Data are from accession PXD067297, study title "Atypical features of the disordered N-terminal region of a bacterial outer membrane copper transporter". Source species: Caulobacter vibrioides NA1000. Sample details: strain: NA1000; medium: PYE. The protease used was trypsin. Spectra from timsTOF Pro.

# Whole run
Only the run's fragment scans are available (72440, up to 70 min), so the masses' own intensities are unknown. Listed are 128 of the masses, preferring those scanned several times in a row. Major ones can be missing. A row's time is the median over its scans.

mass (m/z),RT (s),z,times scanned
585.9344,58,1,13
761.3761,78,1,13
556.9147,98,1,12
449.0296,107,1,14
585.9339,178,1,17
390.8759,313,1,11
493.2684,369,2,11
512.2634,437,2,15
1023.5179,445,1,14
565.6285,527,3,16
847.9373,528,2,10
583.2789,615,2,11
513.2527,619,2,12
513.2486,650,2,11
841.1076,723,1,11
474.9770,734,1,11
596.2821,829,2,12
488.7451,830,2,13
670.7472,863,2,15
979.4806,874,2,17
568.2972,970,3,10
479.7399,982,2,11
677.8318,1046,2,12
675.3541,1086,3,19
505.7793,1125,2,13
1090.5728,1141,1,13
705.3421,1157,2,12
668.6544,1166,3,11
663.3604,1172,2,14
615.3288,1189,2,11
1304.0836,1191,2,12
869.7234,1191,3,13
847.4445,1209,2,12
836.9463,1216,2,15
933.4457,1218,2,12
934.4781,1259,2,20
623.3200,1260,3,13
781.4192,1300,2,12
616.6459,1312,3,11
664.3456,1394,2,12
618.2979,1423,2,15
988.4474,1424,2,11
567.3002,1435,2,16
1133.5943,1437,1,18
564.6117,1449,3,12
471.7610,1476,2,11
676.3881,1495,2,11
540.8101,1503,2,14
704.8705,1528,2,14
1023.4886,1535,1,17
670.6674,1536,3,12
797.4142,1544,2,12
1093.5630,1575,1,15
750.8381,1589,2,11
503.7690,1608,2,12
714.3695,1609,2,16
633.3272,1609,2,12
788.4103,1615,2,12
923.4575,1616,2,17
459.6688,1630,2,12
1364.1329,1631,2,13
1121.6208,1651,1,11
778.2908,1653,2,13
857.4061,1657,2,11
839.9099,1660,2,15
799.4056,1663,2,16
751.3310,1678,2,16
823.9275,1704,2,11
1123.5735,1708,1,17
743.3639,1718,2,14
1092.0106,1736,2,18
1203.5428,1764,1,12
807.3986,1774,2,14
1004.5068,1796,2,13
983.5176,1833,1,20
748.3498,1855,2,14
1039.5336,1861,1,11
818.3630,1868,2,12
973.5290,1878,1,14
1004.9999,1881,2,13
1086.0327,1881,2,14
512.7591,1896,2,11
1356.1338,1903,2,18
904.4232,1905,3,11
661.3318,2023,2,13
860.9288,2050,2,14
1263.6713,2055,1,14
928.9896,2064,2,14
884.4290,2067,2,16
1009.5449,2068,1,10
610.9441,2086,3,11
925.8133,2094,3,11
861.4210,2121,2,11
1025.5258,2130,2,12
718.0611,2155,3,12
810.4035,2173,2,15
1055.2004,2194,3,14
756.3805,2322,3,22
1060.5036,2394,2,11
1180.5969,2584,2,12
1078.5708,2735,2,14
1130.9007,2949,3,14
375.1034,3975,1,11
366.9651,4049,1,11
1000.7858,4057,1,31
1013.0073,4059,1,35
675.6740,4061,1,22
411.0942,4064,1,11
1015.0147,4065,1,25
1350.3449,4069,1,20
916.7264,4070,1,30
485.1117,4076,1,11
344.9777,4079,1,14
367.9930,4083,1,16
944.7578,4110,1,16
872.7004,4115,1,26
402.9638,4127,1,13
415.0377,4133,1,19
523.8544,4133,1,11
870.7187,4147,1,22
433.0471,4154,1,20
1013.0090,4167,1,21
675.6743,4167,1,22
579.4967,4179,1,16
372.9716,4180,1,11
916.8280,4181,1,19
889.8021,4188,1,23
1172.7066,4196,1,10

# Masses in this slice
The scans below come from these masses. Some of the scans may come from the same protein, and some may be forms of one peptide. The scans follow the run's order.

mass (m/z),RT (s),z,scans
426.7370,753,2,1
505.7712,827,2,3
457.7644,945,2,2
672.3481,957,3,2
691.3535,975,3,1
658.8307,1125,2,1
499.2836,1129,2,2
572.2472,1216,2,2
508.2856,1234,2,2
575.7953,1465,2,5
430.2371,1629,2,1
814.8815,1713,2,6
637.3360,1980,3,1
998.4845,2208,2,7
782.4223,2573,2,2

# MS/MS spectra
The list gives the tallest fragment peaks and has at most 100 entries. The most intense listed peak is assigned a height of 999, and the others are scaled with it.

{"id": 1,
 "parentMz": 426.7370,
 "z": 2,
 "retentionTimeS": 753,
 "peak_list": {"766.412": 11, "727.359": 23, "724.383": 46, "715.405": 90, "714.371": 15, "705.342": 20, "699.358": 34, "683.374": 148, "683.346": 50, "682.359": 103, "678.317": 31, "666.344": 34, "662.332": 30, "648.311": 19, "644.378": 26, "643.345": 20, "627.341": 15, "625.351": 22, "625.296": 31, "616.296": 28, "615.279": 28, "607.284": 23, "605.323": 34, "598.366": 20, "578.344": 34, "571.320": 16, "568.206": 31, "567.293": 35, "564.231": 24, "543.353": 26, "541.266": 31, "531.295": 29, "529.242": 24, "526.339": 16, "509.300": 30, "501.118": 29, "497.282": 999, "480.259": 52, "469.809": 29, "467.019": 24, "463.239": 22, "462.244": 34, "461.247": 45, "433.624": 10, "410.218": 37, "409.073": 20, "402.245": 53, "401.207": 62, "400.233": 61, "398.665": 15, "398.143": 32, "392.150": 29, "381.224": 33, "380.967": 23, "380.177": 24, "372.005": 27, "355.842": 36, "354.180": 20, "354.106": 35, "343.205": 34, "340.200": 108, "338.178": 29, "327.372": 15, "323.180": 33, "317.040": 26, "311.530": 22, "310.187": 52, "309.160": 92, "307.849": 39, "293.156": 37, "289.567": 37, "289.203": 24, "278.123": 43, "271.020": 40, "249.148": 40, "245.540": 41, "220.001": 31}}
Fragment matches:
y3: 343.205
y4: 400.233
y5: 497.282
y5^2: 249.148
y6: 625.351
y7: 682.359
y5-NH3: 480.259
b4-H2O: 338.178
QPGA internal: 354.180
Top candidate: GLGQPGAPR
How sure: strong, 95%
Source protein: TonB-dependent receptor (CCNA_00210, A0A0H3C4Q2)

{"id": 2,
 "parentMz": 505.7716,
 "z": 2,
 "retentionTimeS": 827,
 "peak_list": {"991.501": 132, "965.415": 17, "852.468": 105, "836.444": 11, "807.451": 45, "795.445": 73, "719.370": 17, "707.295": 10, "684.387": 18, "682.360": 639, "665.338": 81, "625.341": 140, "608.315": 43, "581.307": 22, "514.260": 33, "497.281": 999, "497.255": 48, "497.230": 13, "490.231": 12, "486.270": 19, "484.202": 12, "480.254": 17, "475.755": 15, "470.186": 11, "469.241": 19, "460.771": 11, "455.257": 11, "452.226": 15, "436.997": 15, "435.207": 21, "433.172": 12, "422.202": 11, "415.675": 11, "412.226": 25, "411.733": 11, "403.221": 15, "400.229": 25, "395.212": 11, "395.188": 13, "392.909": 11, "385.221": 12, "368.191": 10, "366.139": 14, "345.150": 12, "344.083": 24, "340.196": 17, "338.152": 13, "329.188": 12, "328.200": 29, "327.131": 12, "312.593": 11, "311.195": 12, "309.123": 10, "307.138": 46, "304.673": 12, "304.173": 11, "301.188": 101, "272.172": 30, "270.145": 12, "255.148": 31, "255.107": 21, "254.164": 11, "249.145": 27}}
Against scan 1, the neutral mass is about 158.07 Da heavier. The peaks in common include scan 1's y4, y5, y5^2, y6 and y7.
Fragment matches:
y2: 272.172
y4: 400.229
y5: 497.281
y5^2: 249.145
y6: 625.341
y7: 682.360
y8: 795.445
y9: 852.468
b6: 514.260
y2-NH3: 255.148
y5-NH3: 480.254
y6-NH3: 608.315
y7-NH3: 665.338
b5-H2O: 368.191
b6-NH3: 497.230
a6: 486.270
precursor-NH3^2: 497.255
Top candidate: GTGLGQPGAPR
How sure: very strong, 99%
Source protein: TonB-dependent receptor (CCNA_00210, A0A0H3C4Q2)

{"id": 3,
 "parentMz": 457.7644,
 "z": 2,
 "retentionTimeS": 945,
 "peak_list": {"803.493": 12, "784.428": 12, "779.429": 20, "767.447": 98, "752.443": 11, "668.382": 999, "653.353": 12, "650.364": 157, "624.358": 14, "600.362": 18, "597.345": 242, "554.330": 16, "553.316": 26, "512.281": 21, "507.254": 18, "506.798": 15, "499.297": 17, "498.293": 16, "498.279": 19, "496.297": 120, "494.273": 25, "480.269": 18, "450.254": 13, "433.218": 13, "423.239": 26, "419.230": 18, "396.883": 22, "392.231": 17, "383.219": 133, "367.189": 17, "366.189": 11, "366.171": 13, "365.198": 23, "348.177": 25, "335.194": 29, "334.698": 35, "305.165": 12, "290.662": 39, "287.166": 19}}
Fragment matches:
y3: 383.219
y4: 496.297
y5: 597.345
y6: 668.382
y6^2: 334.698
y7: 767.447
b4: 419.230
b6^2: 335.194
y3-NH3: 366.189
y5-NH3^2: 290.662
y6-H2O: 650.364
Top candidate: FVATIHAR
How sure: very strong, 99%
Source protein: TonB-dependent receptor (CCNA_00210, A0A0H3C4Q2)

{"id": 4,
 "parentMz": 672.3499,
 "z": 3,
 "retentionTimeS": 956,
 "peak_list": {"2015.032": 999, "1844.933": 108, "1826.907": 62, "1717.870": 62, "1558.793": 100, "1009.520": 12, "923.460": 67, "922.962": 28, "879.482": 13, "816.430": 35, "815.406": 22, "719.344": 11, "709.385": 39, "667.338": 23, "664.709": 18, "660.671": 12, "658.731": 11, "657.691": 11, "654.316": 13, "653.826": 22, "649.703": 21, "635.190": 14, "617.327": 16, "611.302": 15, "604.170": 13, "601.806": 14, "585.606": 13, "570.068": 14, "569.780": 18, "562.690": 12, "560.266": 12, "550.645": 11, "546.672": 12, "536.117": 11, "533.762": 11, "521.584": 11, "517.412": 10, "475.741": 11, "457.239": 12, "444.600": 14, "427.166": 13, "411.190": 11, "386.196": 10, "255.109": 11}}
Fragment matches:
y7: 709.385
y9: 879.482
y12^2: 601.806
y16: 1558.793
y17^2: 815.406
y19: 1844.933
y19^2: 922.962
b4: 386.196
b5: 457.239
b10^2: 475.741
b14^2: 653.826
y19-H2O: 1826.907
b12-NH3^2: 560.266
precursor: 2015.032
Top candidate: AVQSAGGKNHGEAVFSTGVAK
How sure: strong, 90%
Source protein: a variant or close relative of TonB-dependent receptor (CCNA_03248, A0A0H3CB68)

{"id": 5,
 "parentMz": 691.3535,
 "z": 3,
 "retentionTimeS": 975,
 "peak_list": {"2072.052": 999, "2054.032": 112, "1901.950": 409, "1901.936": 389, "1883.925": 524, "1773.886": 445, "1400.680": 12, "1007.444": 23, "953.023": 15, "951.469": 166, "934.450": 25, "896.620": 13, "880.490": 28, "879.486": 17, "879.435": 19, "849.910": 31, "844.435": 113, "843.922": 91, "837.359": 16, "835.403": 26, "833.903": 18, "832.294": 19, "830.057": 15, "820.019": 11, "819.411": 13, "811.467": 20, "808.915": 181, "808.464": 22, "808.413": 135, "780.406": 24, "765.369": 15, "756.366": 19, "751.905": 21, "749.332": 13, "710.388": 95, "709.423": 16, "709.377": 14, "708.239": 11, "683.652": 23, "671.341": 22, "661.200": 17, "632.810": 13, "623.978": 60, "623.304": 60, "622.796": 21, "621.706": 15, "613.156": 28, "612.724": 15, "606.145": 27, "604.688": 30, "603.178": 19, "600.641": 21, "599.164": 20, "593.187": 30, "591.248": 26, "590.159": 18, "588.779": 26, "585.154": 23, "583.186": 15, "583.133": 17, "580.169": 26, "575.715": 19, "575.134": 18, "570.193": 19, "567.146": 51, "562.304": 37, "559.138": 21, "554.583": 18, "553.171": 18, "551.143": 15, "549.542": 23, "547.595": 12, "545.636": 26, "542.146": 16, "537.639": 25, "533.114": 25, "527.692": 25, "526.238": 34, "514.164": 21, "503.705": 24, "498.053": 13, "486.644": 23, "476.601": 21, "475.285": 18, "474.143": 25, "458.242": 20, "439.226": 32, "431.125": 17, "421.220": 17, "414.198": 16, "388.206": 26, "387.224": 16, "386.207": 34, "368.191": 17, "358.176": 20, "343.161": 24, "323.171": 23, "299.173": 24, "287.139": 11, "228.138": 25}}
Fragment matches:
y5: 475.285
y7: 709.377
y8: 808.464
y9: 879.486
y16^2: 808.413
y17^2: 843.922
y18: 1773.886
y19: 1901.950
y19^2: 951.469
b3: 299.173
b4: 386.207
b13^2: 632.810
b17^2: 849.910
y17-NH3^2: 835.403
y19-H2O: 1883.925
b4-H2O: 368.191
b5-H2O: 439.226
b12-NH3^2: 588.779
precursor: 2072.052
y16^2+i: 808.915
Top candidate: AVQSAGGK(+57.02)NHGEAVFSTGVAK
How sure: very weak, 30%
Other candidates: AVQSAGGKNH(+57.02)GEAVFSTGVAK [very weak, 5%]; anything else [moderate, 65%]
Too few site-determining ions to place the modification firmly.
Source protein: a variant or close relative of TonB-dependent receptor (CCNA_03248, A0A0H3CB68), if the peptide is right

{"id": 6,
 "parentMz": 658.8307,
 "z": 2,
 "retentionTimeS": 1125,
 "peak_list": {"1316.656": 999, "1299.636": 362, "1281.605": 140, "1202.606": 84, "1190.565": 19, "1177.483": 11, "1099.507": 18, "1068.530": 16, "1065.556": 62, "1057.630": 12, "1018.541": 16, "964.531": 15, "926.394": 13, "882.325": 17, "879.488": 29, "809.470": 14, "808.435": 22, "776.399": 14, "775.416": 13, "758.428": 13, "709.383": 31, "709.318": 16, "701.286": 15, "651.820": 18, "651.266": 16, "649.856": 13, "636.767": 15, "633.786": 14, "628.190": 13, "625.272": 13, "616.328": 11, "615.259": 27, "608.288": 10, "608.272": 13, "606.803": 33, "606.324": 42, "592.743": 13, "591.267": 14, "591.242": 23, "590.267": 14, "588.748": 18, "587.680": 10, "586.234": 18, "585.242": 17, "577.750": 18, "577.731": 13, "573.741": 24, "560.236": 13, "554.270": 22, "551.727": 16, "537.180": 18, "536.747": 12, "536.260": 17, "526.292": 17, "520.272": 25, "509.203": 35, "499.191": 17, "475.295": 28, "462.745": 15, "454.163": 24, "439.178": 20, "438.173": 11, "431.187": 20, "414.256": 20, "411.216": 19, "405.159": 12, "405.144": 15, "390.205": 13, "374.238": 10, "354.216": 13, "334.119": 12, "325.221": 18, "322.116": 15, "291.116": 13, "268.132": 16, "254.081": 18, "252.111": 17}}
Fragment matches:
y4: 374.238
y5: 475.295
y7: 709.383
y9: 879.488
y11: 1065.556
y12: 1202.606
b2: 252.111
b4: 438.173
b5: 509.203
b6: 608.272
b11: 1099.507
b3-H2O: 291.116
b6-H2O: 590.267
b6-NH3: 591.242
b9-NH3: 926.394
precursor: 1316.656
Top candidate: NHGEAVFSTGVAK
How sure: strong, 90%
Source protein: a variant or close relative of TonB-dependent receptor (CCNA_03248, A0A0H3CB68)

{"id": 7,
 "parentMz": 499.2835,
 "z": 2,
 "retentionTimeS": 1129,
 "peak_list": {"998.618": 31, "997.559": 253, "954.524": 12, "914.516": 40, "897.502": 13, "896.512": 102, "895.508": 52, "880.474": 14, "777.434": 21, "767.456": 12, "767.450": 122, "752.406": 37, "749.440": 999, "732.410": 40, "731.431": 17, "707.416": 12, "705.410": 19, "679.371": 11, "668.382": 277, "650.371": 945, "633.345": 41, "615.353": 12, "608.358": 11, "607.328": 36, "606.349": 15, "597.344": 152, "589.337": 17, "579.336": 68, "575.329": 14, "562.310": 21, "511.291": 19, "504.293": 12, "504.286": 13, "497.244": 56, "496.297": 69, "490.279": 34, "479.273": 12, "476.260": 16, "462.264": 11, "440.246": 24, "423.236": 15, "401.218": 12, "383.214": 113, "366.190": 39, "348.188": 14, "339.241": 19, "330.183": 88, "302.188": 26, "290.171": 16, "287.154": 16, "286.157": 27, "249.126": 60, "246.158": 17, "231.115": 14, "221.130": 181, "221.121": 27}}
Fragment matches:
y2: 246.158
y3: 383.214
y4: 496.297
y5: 579.336
y5^2: 290.171
y6: 650.371
y7: 749.440
y8: 896.512
b2: 249.126
b3: 348.188
b6: 615.353
b7: 752.406
y3-NH3: 366.190
y4-NH3: 479.273
y5-NH3: 562.310
y6-NH3: 633.345
y7-H2O: 731.431
y7-NH3: 732.410
y8-NH3^2: 440.246
b2-H2O: 231.115
b3-H2O: 330.183
b4-H2O: 401.218
b6-H2O: 597.344
a2: 221.130
precursor-H2O^2: 490.279
precursor: 997.559
Top candidate: TFVAT(-18.01)IHAR
How sure: strong, 90%
Source protein: TonB-dependent receptor (CCNA_00210, A0A0H3C4Q2)

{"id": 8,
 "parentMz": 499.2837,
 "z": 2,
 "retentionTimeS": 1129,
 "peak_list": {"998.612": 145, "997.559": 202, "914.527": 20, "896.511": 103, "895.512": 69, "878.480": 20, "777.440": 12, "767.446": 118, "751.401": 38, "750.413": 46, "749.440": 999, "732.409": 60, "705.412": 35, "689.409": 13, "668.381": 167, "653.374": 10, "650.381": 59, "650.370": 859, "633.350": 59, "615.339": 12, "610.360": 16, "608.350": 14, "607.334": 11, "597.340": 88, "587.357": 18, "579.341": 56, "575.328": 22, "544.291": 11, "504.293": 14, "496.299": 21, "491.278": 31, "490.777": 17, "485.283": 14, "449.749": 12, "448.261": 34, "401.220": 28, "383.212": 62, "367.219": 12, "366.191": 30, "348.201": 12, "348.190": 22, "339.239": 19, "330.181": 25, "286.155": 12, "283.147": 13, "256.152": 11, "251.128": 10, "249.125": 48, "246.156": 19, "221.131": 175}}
Same precursor as scan 7 and at about the same time. The peaks in common include scan 7's b6, y2, y3, y4, y5, y6, y7 and y8.
Fragment matches:
y2: 246.156
y3: 383.212
y4: 496.299
y5: 579.341
y6: 650.370
y7: 749.440
y8: 896.511
b2: 249.125
b3: 348.190
b6: 615.339
y3-NH3: 366.191
y6-NH3: 633.350
y7-NH3: 732.409
b3-H2O: 330.181
b4-H2O: 401.220
b6-H2O: 597.340
a2: 221.131
a6: 587.357
precursor-NH3^2: 490.777
precursor: 997.559
Top candidate: TFVAT(-18.01)IHAR
How sure: strong, 85%
Other candidates: anything else [very weak, 15%]
Source protein: TonB-dependent receptor (CCNA_00210, A0A0H3C4Q2)

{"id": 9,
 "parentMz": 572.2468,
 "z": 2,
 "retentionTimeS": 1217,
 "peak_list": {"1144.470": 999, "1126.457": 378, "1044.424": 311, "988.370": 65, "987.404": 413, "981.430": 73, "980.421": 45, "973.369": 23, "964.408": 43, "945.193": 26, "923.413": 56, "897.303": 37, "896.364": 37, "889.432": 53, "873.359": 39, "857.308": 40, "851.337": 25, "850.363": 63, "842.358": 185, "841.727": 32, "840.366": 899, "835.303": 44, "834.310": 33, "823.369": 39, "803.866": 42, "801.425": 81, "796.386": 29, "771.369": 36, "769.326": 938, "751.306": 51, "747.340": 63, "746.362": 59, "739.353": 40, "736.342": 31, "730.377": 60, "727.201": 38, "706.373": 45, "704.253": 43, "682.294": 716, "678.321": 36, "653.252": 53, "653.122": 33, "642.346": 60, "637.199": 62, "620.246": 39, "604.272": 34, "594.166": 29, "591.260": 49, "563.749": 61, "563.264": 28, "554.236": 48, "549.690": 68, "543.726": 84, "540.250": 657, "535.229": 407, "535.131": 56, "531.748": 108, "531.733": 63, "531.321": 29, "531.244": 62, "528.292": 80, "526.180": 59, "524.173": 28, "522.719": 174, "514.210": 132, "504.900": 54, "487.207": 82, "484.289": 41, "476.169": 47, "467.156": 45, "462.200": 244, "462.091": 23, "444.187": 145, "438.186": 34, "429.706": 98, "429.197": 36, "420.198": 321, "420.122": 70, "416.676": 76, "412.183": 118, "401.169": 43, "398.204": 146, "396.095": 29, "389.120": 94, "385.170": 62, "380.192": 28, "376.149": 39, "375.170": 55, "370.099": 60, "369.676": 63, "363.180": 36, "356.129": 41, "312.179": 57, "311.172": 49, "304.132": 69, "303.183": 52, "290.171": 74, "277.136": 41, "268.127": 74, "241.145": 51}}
Fragment matches:
y3: 420.198
y4: 535.229
y5: 682.294
y6: 769.326
y6^2: 385.170
y7: 840.366
y8: 987.404
y9: 1044.424
y9^2: 522.719
b3: 304.132
b4: 375.170
b5: 462.200
y9-CH4SO: 980.421
y9-NH3^2: 514.210
b4-CH4SO: 311.172
b5-CH4SO: 398.204
b5-H2O: 444.187
b6-H2O: 591.260
precursor-CH4SO^2: 540.250
Top candidate: VGM(+15.99)ASFDMNR
How sure: very strong, 99%
Source protein: a variant or close relative of TonB-dependent receptor (CCNA_03248, A0A0H3CB68)

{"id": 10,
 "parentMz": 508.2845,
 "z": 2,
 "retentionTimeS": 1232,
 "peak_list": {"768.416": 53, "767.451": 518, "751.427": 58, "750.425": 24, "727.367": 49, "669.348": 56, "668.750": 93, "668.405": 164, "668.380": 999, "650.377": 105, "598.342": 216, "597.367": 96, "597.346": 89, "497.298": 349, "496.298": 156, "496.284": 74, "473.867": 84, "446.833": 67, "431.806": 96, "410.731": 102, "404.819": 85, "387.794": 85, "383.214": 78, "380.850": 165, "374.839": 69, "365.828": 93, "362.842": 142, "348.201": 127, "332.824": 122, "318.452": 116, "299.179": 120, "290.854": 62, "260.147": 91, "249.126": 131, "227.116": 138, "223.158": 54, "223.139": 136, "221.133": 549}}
Against scan 8, the neutral mass is about 18.00 Da heavier. Shared peaks include that scan's b2, y3 and y4. Moved by the same mass: scan 8's y5 to 597.346, y6 to 668.380, y7 to 767.451.
Fragment matches:
y3: 383.214
y4: 496.298
y5: 597.346
y5^2: 299.179
y6: 668.380
y7: 767.451
b2: 249.126
y6-H2O: 650.377
y7-NH3: 750.425
Top candidate: TFVATIHAR
How sure: very strong, 99%
Source protein: TonB-dependent receptor (CCNA_00210, A0A0H3C4Q2)

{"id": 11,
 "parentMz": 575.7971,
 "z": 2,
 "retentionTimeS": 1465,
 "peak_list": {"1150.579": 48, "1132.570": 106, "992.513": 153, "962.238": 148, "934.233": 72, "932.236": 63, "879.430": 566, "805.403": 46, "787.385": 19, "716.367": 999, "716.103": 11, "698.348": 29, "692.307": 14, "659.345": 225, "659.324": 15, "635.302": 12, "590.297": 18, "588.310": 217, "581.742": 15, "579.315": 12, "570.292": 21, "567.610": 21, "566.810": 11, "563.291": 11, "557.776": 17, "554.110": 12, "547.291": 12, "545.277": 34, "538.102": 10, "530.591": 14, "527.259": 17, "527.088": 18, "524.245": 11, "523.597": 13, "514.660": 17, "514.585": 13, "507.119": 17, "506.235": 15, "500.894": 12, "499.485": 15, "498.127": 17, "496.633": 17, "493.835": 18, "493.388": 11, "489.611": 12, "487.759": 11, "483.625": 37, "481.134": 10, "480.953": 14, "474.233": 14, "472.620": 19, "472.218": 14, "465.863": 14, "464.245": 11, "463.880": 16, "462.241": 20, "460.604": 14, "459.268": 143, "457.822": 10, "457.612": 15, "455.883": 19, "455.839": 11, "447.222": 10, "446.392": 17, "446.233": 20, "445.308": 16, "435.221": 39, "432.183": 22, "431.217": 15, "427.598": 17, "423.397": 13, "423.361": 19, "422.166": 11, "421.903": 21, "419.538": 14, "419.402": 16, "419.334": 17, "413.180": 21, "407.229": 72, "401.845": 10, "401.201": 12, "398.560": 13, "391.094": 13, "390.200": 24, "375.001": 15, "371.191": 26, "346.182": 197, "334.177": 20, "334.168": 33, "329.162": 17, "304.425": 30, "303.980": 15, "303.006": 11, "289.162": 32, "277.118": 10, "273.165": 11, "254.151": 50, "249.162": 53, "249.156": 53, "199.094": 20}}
Fragment matches:
y3: 289.162
y4: 346.182
y5: 459.268
y6: 588.310
y7: 659.345
y8: 716.367
y9: 879.430
y10: 992.513
y11^2: 547.291
b4: 435.221
b8: 805.403
y6-H2O: 570.292
y8-H2O: 698.348
y9-H2O^2: 431.217
y10-H2O^2: 487.759
b3-H2O: 254.151
b5-H2O: 474.233
b6-H2O: 545.277
a4: 407.229
precursor: 1150.579
LYG internal: 334.177
GAEL internal: 371.191
Top candidate: GTLYGAELGGGR
How sure: very strong, 99%
Source protein: a variant or close relative of TonB-dependent receptor (CCNA_03248, A0A0H3CB68)

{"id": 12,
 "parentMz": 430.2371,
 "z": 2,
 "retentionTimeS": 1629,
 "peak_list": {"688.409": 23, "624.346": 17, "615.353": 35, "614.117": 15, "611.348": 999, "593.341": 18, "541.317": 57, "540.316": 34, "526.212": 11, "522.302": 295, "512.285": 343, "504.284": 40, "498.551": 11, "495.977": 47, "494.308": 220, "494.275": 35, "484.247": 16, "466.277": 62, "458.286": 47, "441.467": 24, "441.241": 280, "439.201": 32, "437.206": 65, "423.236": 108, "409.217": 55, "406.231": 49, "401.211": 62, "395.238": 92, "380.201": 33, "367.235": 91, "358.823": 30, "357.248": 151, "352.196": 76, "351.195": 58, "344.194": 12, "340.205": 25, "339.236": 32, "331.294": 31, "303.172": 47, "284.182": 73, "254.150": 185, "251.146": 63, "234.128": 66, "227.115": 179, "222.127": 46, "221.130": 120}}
Compared with scan 10, the neutral mass is about 156.09 Da lighter. Shifted by that mass, divided by the ion's charge: that scan's y3 to 227.115 (y2 here), y4 to 340.205 (y3 here), y5 to 441.241 (y4 here), y5^2 to 221.130 (y4^2 here), y6 to 512.285 (y5 here).
Fragment matches:
y2: 227.115
y3: 340.205
y4: 441.241
y4^2: 221.130
y5: 512.285
y6: 611.348
y4-H2O: 423.236
y5-H2O: 494.275
y6-H2O: 593.341
b4-H2O: 401.211
b6-H2O: 615.353
Top candidate: TFVATIHA
How sure: very strong, 99%
Source protein: TonB-dependent receptor (CCNA_00210, A0A0H3C4Q2)

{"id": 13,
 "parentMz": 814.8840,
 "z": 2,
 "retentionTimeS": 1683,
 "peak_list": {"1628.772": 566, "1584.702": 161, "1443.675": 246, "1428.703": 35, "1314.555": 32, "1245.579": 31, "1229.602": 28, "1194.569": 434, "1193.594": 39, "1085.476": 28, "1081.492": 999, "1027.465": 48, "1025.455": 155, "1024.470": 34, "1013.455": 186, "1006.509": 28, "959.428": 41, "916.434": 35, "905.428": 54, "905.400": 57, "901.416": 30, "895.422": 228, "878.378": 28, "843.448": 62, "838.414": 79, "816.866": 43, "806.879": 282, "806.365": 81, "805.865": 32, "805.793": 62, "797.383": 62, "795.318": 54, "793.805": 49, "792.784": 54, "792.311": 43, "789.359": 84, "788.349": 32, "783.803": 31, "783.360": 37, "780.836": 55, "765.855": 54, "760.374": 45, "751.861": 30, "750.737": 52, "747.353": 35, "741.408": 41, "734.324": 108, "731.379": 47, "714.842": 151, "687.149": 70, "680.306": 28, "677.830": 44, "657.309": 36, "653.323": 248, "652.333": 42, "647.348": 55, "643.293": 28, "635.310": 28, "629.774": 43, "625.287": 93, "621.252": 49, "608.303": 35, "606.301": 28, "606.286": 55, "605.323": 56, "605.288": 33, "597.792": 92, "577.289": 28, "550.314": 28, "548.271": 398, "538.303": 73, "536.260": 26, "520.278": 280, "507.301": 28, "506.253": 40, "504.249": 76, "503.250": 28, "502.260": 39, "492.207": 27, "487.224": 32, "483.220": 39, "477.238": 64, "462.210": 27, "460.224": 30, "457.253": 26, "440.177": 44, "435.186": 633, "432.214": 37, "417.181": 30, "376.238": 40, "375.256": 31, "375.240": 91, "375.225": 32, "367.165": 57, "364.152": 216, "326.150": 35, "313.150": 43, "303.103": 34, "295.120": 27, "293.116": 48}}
Fragment matches:
y3: 375.240
y4: 538.303
y5: 653.323
y7: 838.414
y8: 895.422
y9: 1024.470
y10: 1081.492
y11: 1194.569
y11^2: 597.792
y13: 1428.703
y13^2: 714.842
b3: 364.152
b4: 435.186
b5: 548.271
b6: 605.288
b7: 734.324
b9: 905.400
y4-H2O: 520.278
y5-H2O: 635.310
b4-H2O: 417.181
b10-NH3: 959.428
precursor-H2O^2: 805.865
precursor-NH3^2: 806.365
EY internal: 293.116
EYAI internal: 477.238
Top candidate: AEYAIGEGNAN(+0.98)YSIR
How sure: strong, 95%
Source protein: a variant or close relative of TonB-dependent receptor (CCNA_03248, A0A0H3CB68)

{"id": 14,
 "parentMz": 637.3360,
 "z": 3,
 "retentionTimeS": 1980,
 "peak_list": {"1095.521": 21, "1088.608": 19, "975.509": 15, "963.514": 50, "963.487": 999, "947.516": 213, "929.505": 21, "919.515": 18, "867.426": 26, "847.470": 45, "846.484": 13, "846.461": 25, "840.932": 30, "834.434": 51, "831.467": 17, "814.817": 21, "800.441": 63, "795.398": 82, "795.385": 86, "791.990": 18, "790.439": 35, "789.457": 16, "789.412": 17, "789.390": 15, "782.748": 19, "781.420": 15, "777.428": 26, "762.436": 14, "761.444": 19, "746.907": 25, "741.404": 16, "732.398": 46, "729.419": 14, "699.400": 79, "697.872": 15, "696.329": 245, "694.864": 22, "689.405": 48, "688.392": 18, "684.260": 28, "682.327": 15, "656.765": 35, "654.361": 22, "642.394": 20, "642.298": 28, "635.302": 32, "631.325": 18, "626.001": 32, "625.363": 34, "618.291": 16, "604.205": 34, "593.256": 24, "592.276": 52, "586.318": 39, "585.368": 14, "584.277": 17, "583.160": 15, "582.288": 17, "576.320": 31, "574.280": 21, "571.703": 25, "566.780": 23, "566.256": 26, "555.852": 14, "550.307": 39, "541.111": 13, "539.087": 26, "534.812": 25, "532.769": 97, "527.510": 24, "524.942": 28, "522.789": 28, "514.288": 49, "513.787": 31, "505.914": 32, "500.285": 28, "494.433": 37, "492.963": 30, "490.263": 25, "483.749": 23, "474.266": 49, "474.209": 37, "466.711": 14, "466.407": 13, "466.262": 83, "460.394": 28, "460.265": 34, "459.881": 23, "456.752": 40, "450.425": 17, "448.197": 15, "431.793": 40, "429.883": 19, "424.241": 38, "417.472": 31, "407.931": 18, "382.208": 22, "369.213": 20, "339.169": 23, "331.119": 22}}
Fragment matches:
y5: 582.288
y6: 696.329
y7: 795.398
y9: 963.487
y10^2: 532.769
b6: 586.318
b7: 699.400
b9: 947.516
b9^2: 474.266
b10^2: 522.789
b9-H2O: 929.505
b10-H2O^2: 513.787
TPAV internal: 369.213
PAVN internal: 382.208
Top candidate: ASADKILFTPAVNYNTGK
How sure: strong, 90%
Source protein: a variant or close relative of TonB-dependent receptor (CCNA_03248, A0A0H3CB68)

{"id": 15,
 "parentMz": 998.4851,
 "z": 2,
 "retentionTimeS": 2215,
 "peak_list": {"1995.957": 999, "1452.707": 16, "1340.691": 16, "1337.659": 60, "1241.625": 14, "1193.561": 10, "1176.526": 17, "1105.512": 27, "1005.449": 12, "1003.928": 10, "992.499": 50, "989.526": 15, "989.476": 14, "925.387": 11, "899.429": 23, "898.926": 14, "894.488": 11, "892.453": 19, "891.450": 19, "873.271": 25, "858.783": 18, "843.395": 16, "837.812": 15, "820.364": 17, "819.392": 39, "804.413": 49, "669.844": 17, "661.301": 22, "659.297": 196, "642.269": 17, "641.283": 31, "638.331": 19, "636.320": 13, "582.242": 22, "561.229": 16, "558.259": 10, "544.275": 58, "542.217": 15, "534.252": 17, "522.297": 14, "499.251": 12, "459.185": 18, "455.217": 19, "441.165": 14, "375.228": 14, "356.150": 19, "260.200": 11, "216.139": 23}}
Fragment matches:
y2: 260.200
y3: 375.228
y4: 522.297
y7: 804.413
y8: 891.450
y9: 992.499
y12: 1337.659
y13: 1452.707
y15^2: 819.392
b6: 544.275
b7: 659.297
b11: 1105.512
b5-H2O: 455.217
b7-H2O: 641.283
b7-NH3: 642.269
precursor-H2O^2: 989.476
precursor: 1995.957
PTFTS internal: 534.252
y8+i: 892.453
Top candidate: VTGTNADPTFTSPANFDIK
How sure: very strong, 99%
Source protein: a variant or close relative of TonB-dependent receptor (CCNA_03248, A0A0H3CB68)

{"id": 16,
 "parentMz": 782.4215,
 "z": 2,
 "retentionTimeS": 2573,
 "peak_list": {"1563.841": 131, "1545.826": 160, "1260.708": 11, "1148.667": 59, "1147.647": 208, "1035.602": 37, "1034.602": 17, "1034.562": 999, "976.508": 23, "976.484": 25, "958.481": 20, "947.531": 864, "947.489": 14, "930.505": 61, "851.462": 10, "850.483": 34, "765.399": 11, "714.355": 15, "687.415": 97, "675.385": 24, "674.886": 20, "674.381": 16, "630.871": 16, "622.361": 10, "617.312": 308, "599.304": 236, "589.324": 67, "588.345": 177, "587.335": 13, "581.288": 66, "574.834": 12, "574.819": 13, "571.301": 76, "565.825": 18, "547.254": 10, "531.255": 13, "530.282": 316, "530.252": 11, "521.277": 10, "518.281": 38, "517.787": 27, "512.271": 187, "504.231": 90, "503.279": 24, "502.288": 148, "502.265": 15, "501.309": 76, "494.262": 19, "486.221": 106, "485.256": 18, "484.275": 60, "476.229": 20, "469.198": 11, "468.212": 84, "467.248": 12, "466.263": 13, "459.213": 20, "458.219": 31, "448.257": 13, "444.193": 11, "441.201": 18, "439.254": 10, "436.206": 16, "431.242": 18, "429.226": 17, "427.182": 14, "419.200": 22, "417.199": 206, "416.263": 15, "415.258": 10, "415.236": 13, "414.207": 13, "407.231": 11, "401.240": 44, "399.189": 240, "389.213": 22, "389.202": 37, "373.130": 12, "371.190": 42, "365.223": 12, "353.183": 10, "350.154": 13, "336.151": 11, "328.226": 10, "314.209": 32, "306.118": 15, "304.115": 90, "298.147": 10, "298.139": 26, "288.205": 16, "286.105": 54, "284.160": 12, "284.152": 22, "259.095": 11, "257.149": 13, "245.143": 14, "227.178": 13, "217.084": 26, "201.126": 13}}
Fragment matches:
y2: 288.205
y4: 501.309
y5: 588.345
y6: 687.415
y7: 850.483
y8: 947.531
y9: 1034.562
y9^2: 517.787
y10: 1147.647
y11: 1260.708
y11^2: 630.871
y12^2: 674.381
b2: 217.084
b3: 304.115
b4: 417.199
b5: 530.282
b6: 617.312
b7: 714.355
b9: 976.508
y8-NH3: 930.505
y10-NH3^2: 565.825
y11-NH3^2: 622.361
b3-H2O: 286.105
b4-H2O: 399.189
b5-H2O: 512.271
b6-H2O: 599.304
b9-H2O: 958.481
a4: 389.202
a5: 502.288
a6: 589.324
precursor: 1563.841
SLL internal: 314.209
SLLS internal: 401.240
y12^2+i: 674.886
y12^2+2i: 675.385
Top candidate: TDSLLSPYVSNVIR
How sure: very strong, 99%
Source protein: a variant or close relative of TonB-dependent receptor (CCNA_03248, A0A0H3CB68)

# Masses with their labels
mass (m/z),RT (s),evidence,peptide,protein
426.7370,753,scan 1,GLGQPGAPR,TonB-dependent receptor (A0A0H3C4Q2)
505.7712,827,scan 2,GTGLGQPGAPR,TonB-dependent receptor (A0A0H3C4Q2)
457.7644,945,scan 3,FVATIHAR,TonB-dependent receptor (A0A0H3C4Q2)
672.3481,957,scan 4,AVQSAGGKNHGEAVFSTGVAK,a variant or close relative of TonB-dependent receptor (A0A0H3CB68)
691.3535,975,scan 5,AVQSAGGK(+57.02)NHGEAVFSTGVAK (only a guess),"a variant or close relative of TonB-dependent receptor (A0A0H3CB68), if the peptide is right"
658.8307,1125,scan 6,NHGEAVFSTGVAK,a variant or close relative of TonB-dependent receptor (A0A0H3CB68)
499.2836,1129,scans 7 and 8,TFVAT(-18.01)IHAR,TonB-dependent receptor (A0A0H3C4Q2)
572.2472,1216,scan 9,VGM(+15.99)ASFDMNR,a variant or close relative of TonB-dependent receptor (A0A0H3CB68)
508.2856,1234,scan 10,TFVATIHAR,TonB-dependent receptor (A0A0H3C4Q2)
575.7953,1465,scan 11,GTLYGAELGGGR,a variant or close relative of TonB-dependent receptor (A0A0H3CB68)
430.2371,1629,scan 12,TFVATIHA,TonB-dependent receptor (A0A0H3C4Q2)
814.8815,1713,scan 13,AEYAIGEGNAN(+0.98)YSIR,a variant or close relative of TonB-dependent receptor (A0A0H3CB68)
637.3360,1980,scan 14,ASADKILFTPAVNYNTGK,a variant or close relative of TonB-dependent receptor (A0A0H3CB68)
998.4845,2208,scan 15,VTGTNADPTFTSPANFDIK,a variant or close relative of TonB-dependent receptor (A0A0H3CB68)
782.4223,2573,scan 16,TDSLLSPYVSNVIR,a variant or close relative of TonB-dependent receptor (A0A0H3CB68)

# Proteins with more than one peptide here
- Scans 1, 2, 3, 7, 8, 10 and 12: 5 peptides of TonB-dependent receptor (CCNA_00210, A0A0H3C4Q2). These scans cover residues 783-802 of its 803 residues.
- Scans 4, 6, 9, 11, 13, 14, 15 and 16: 8 peptides of TonB-dependent receptor (CCNA_03248, A0A0H3CB68) or of its close relatives. Scan 5 may belong here too.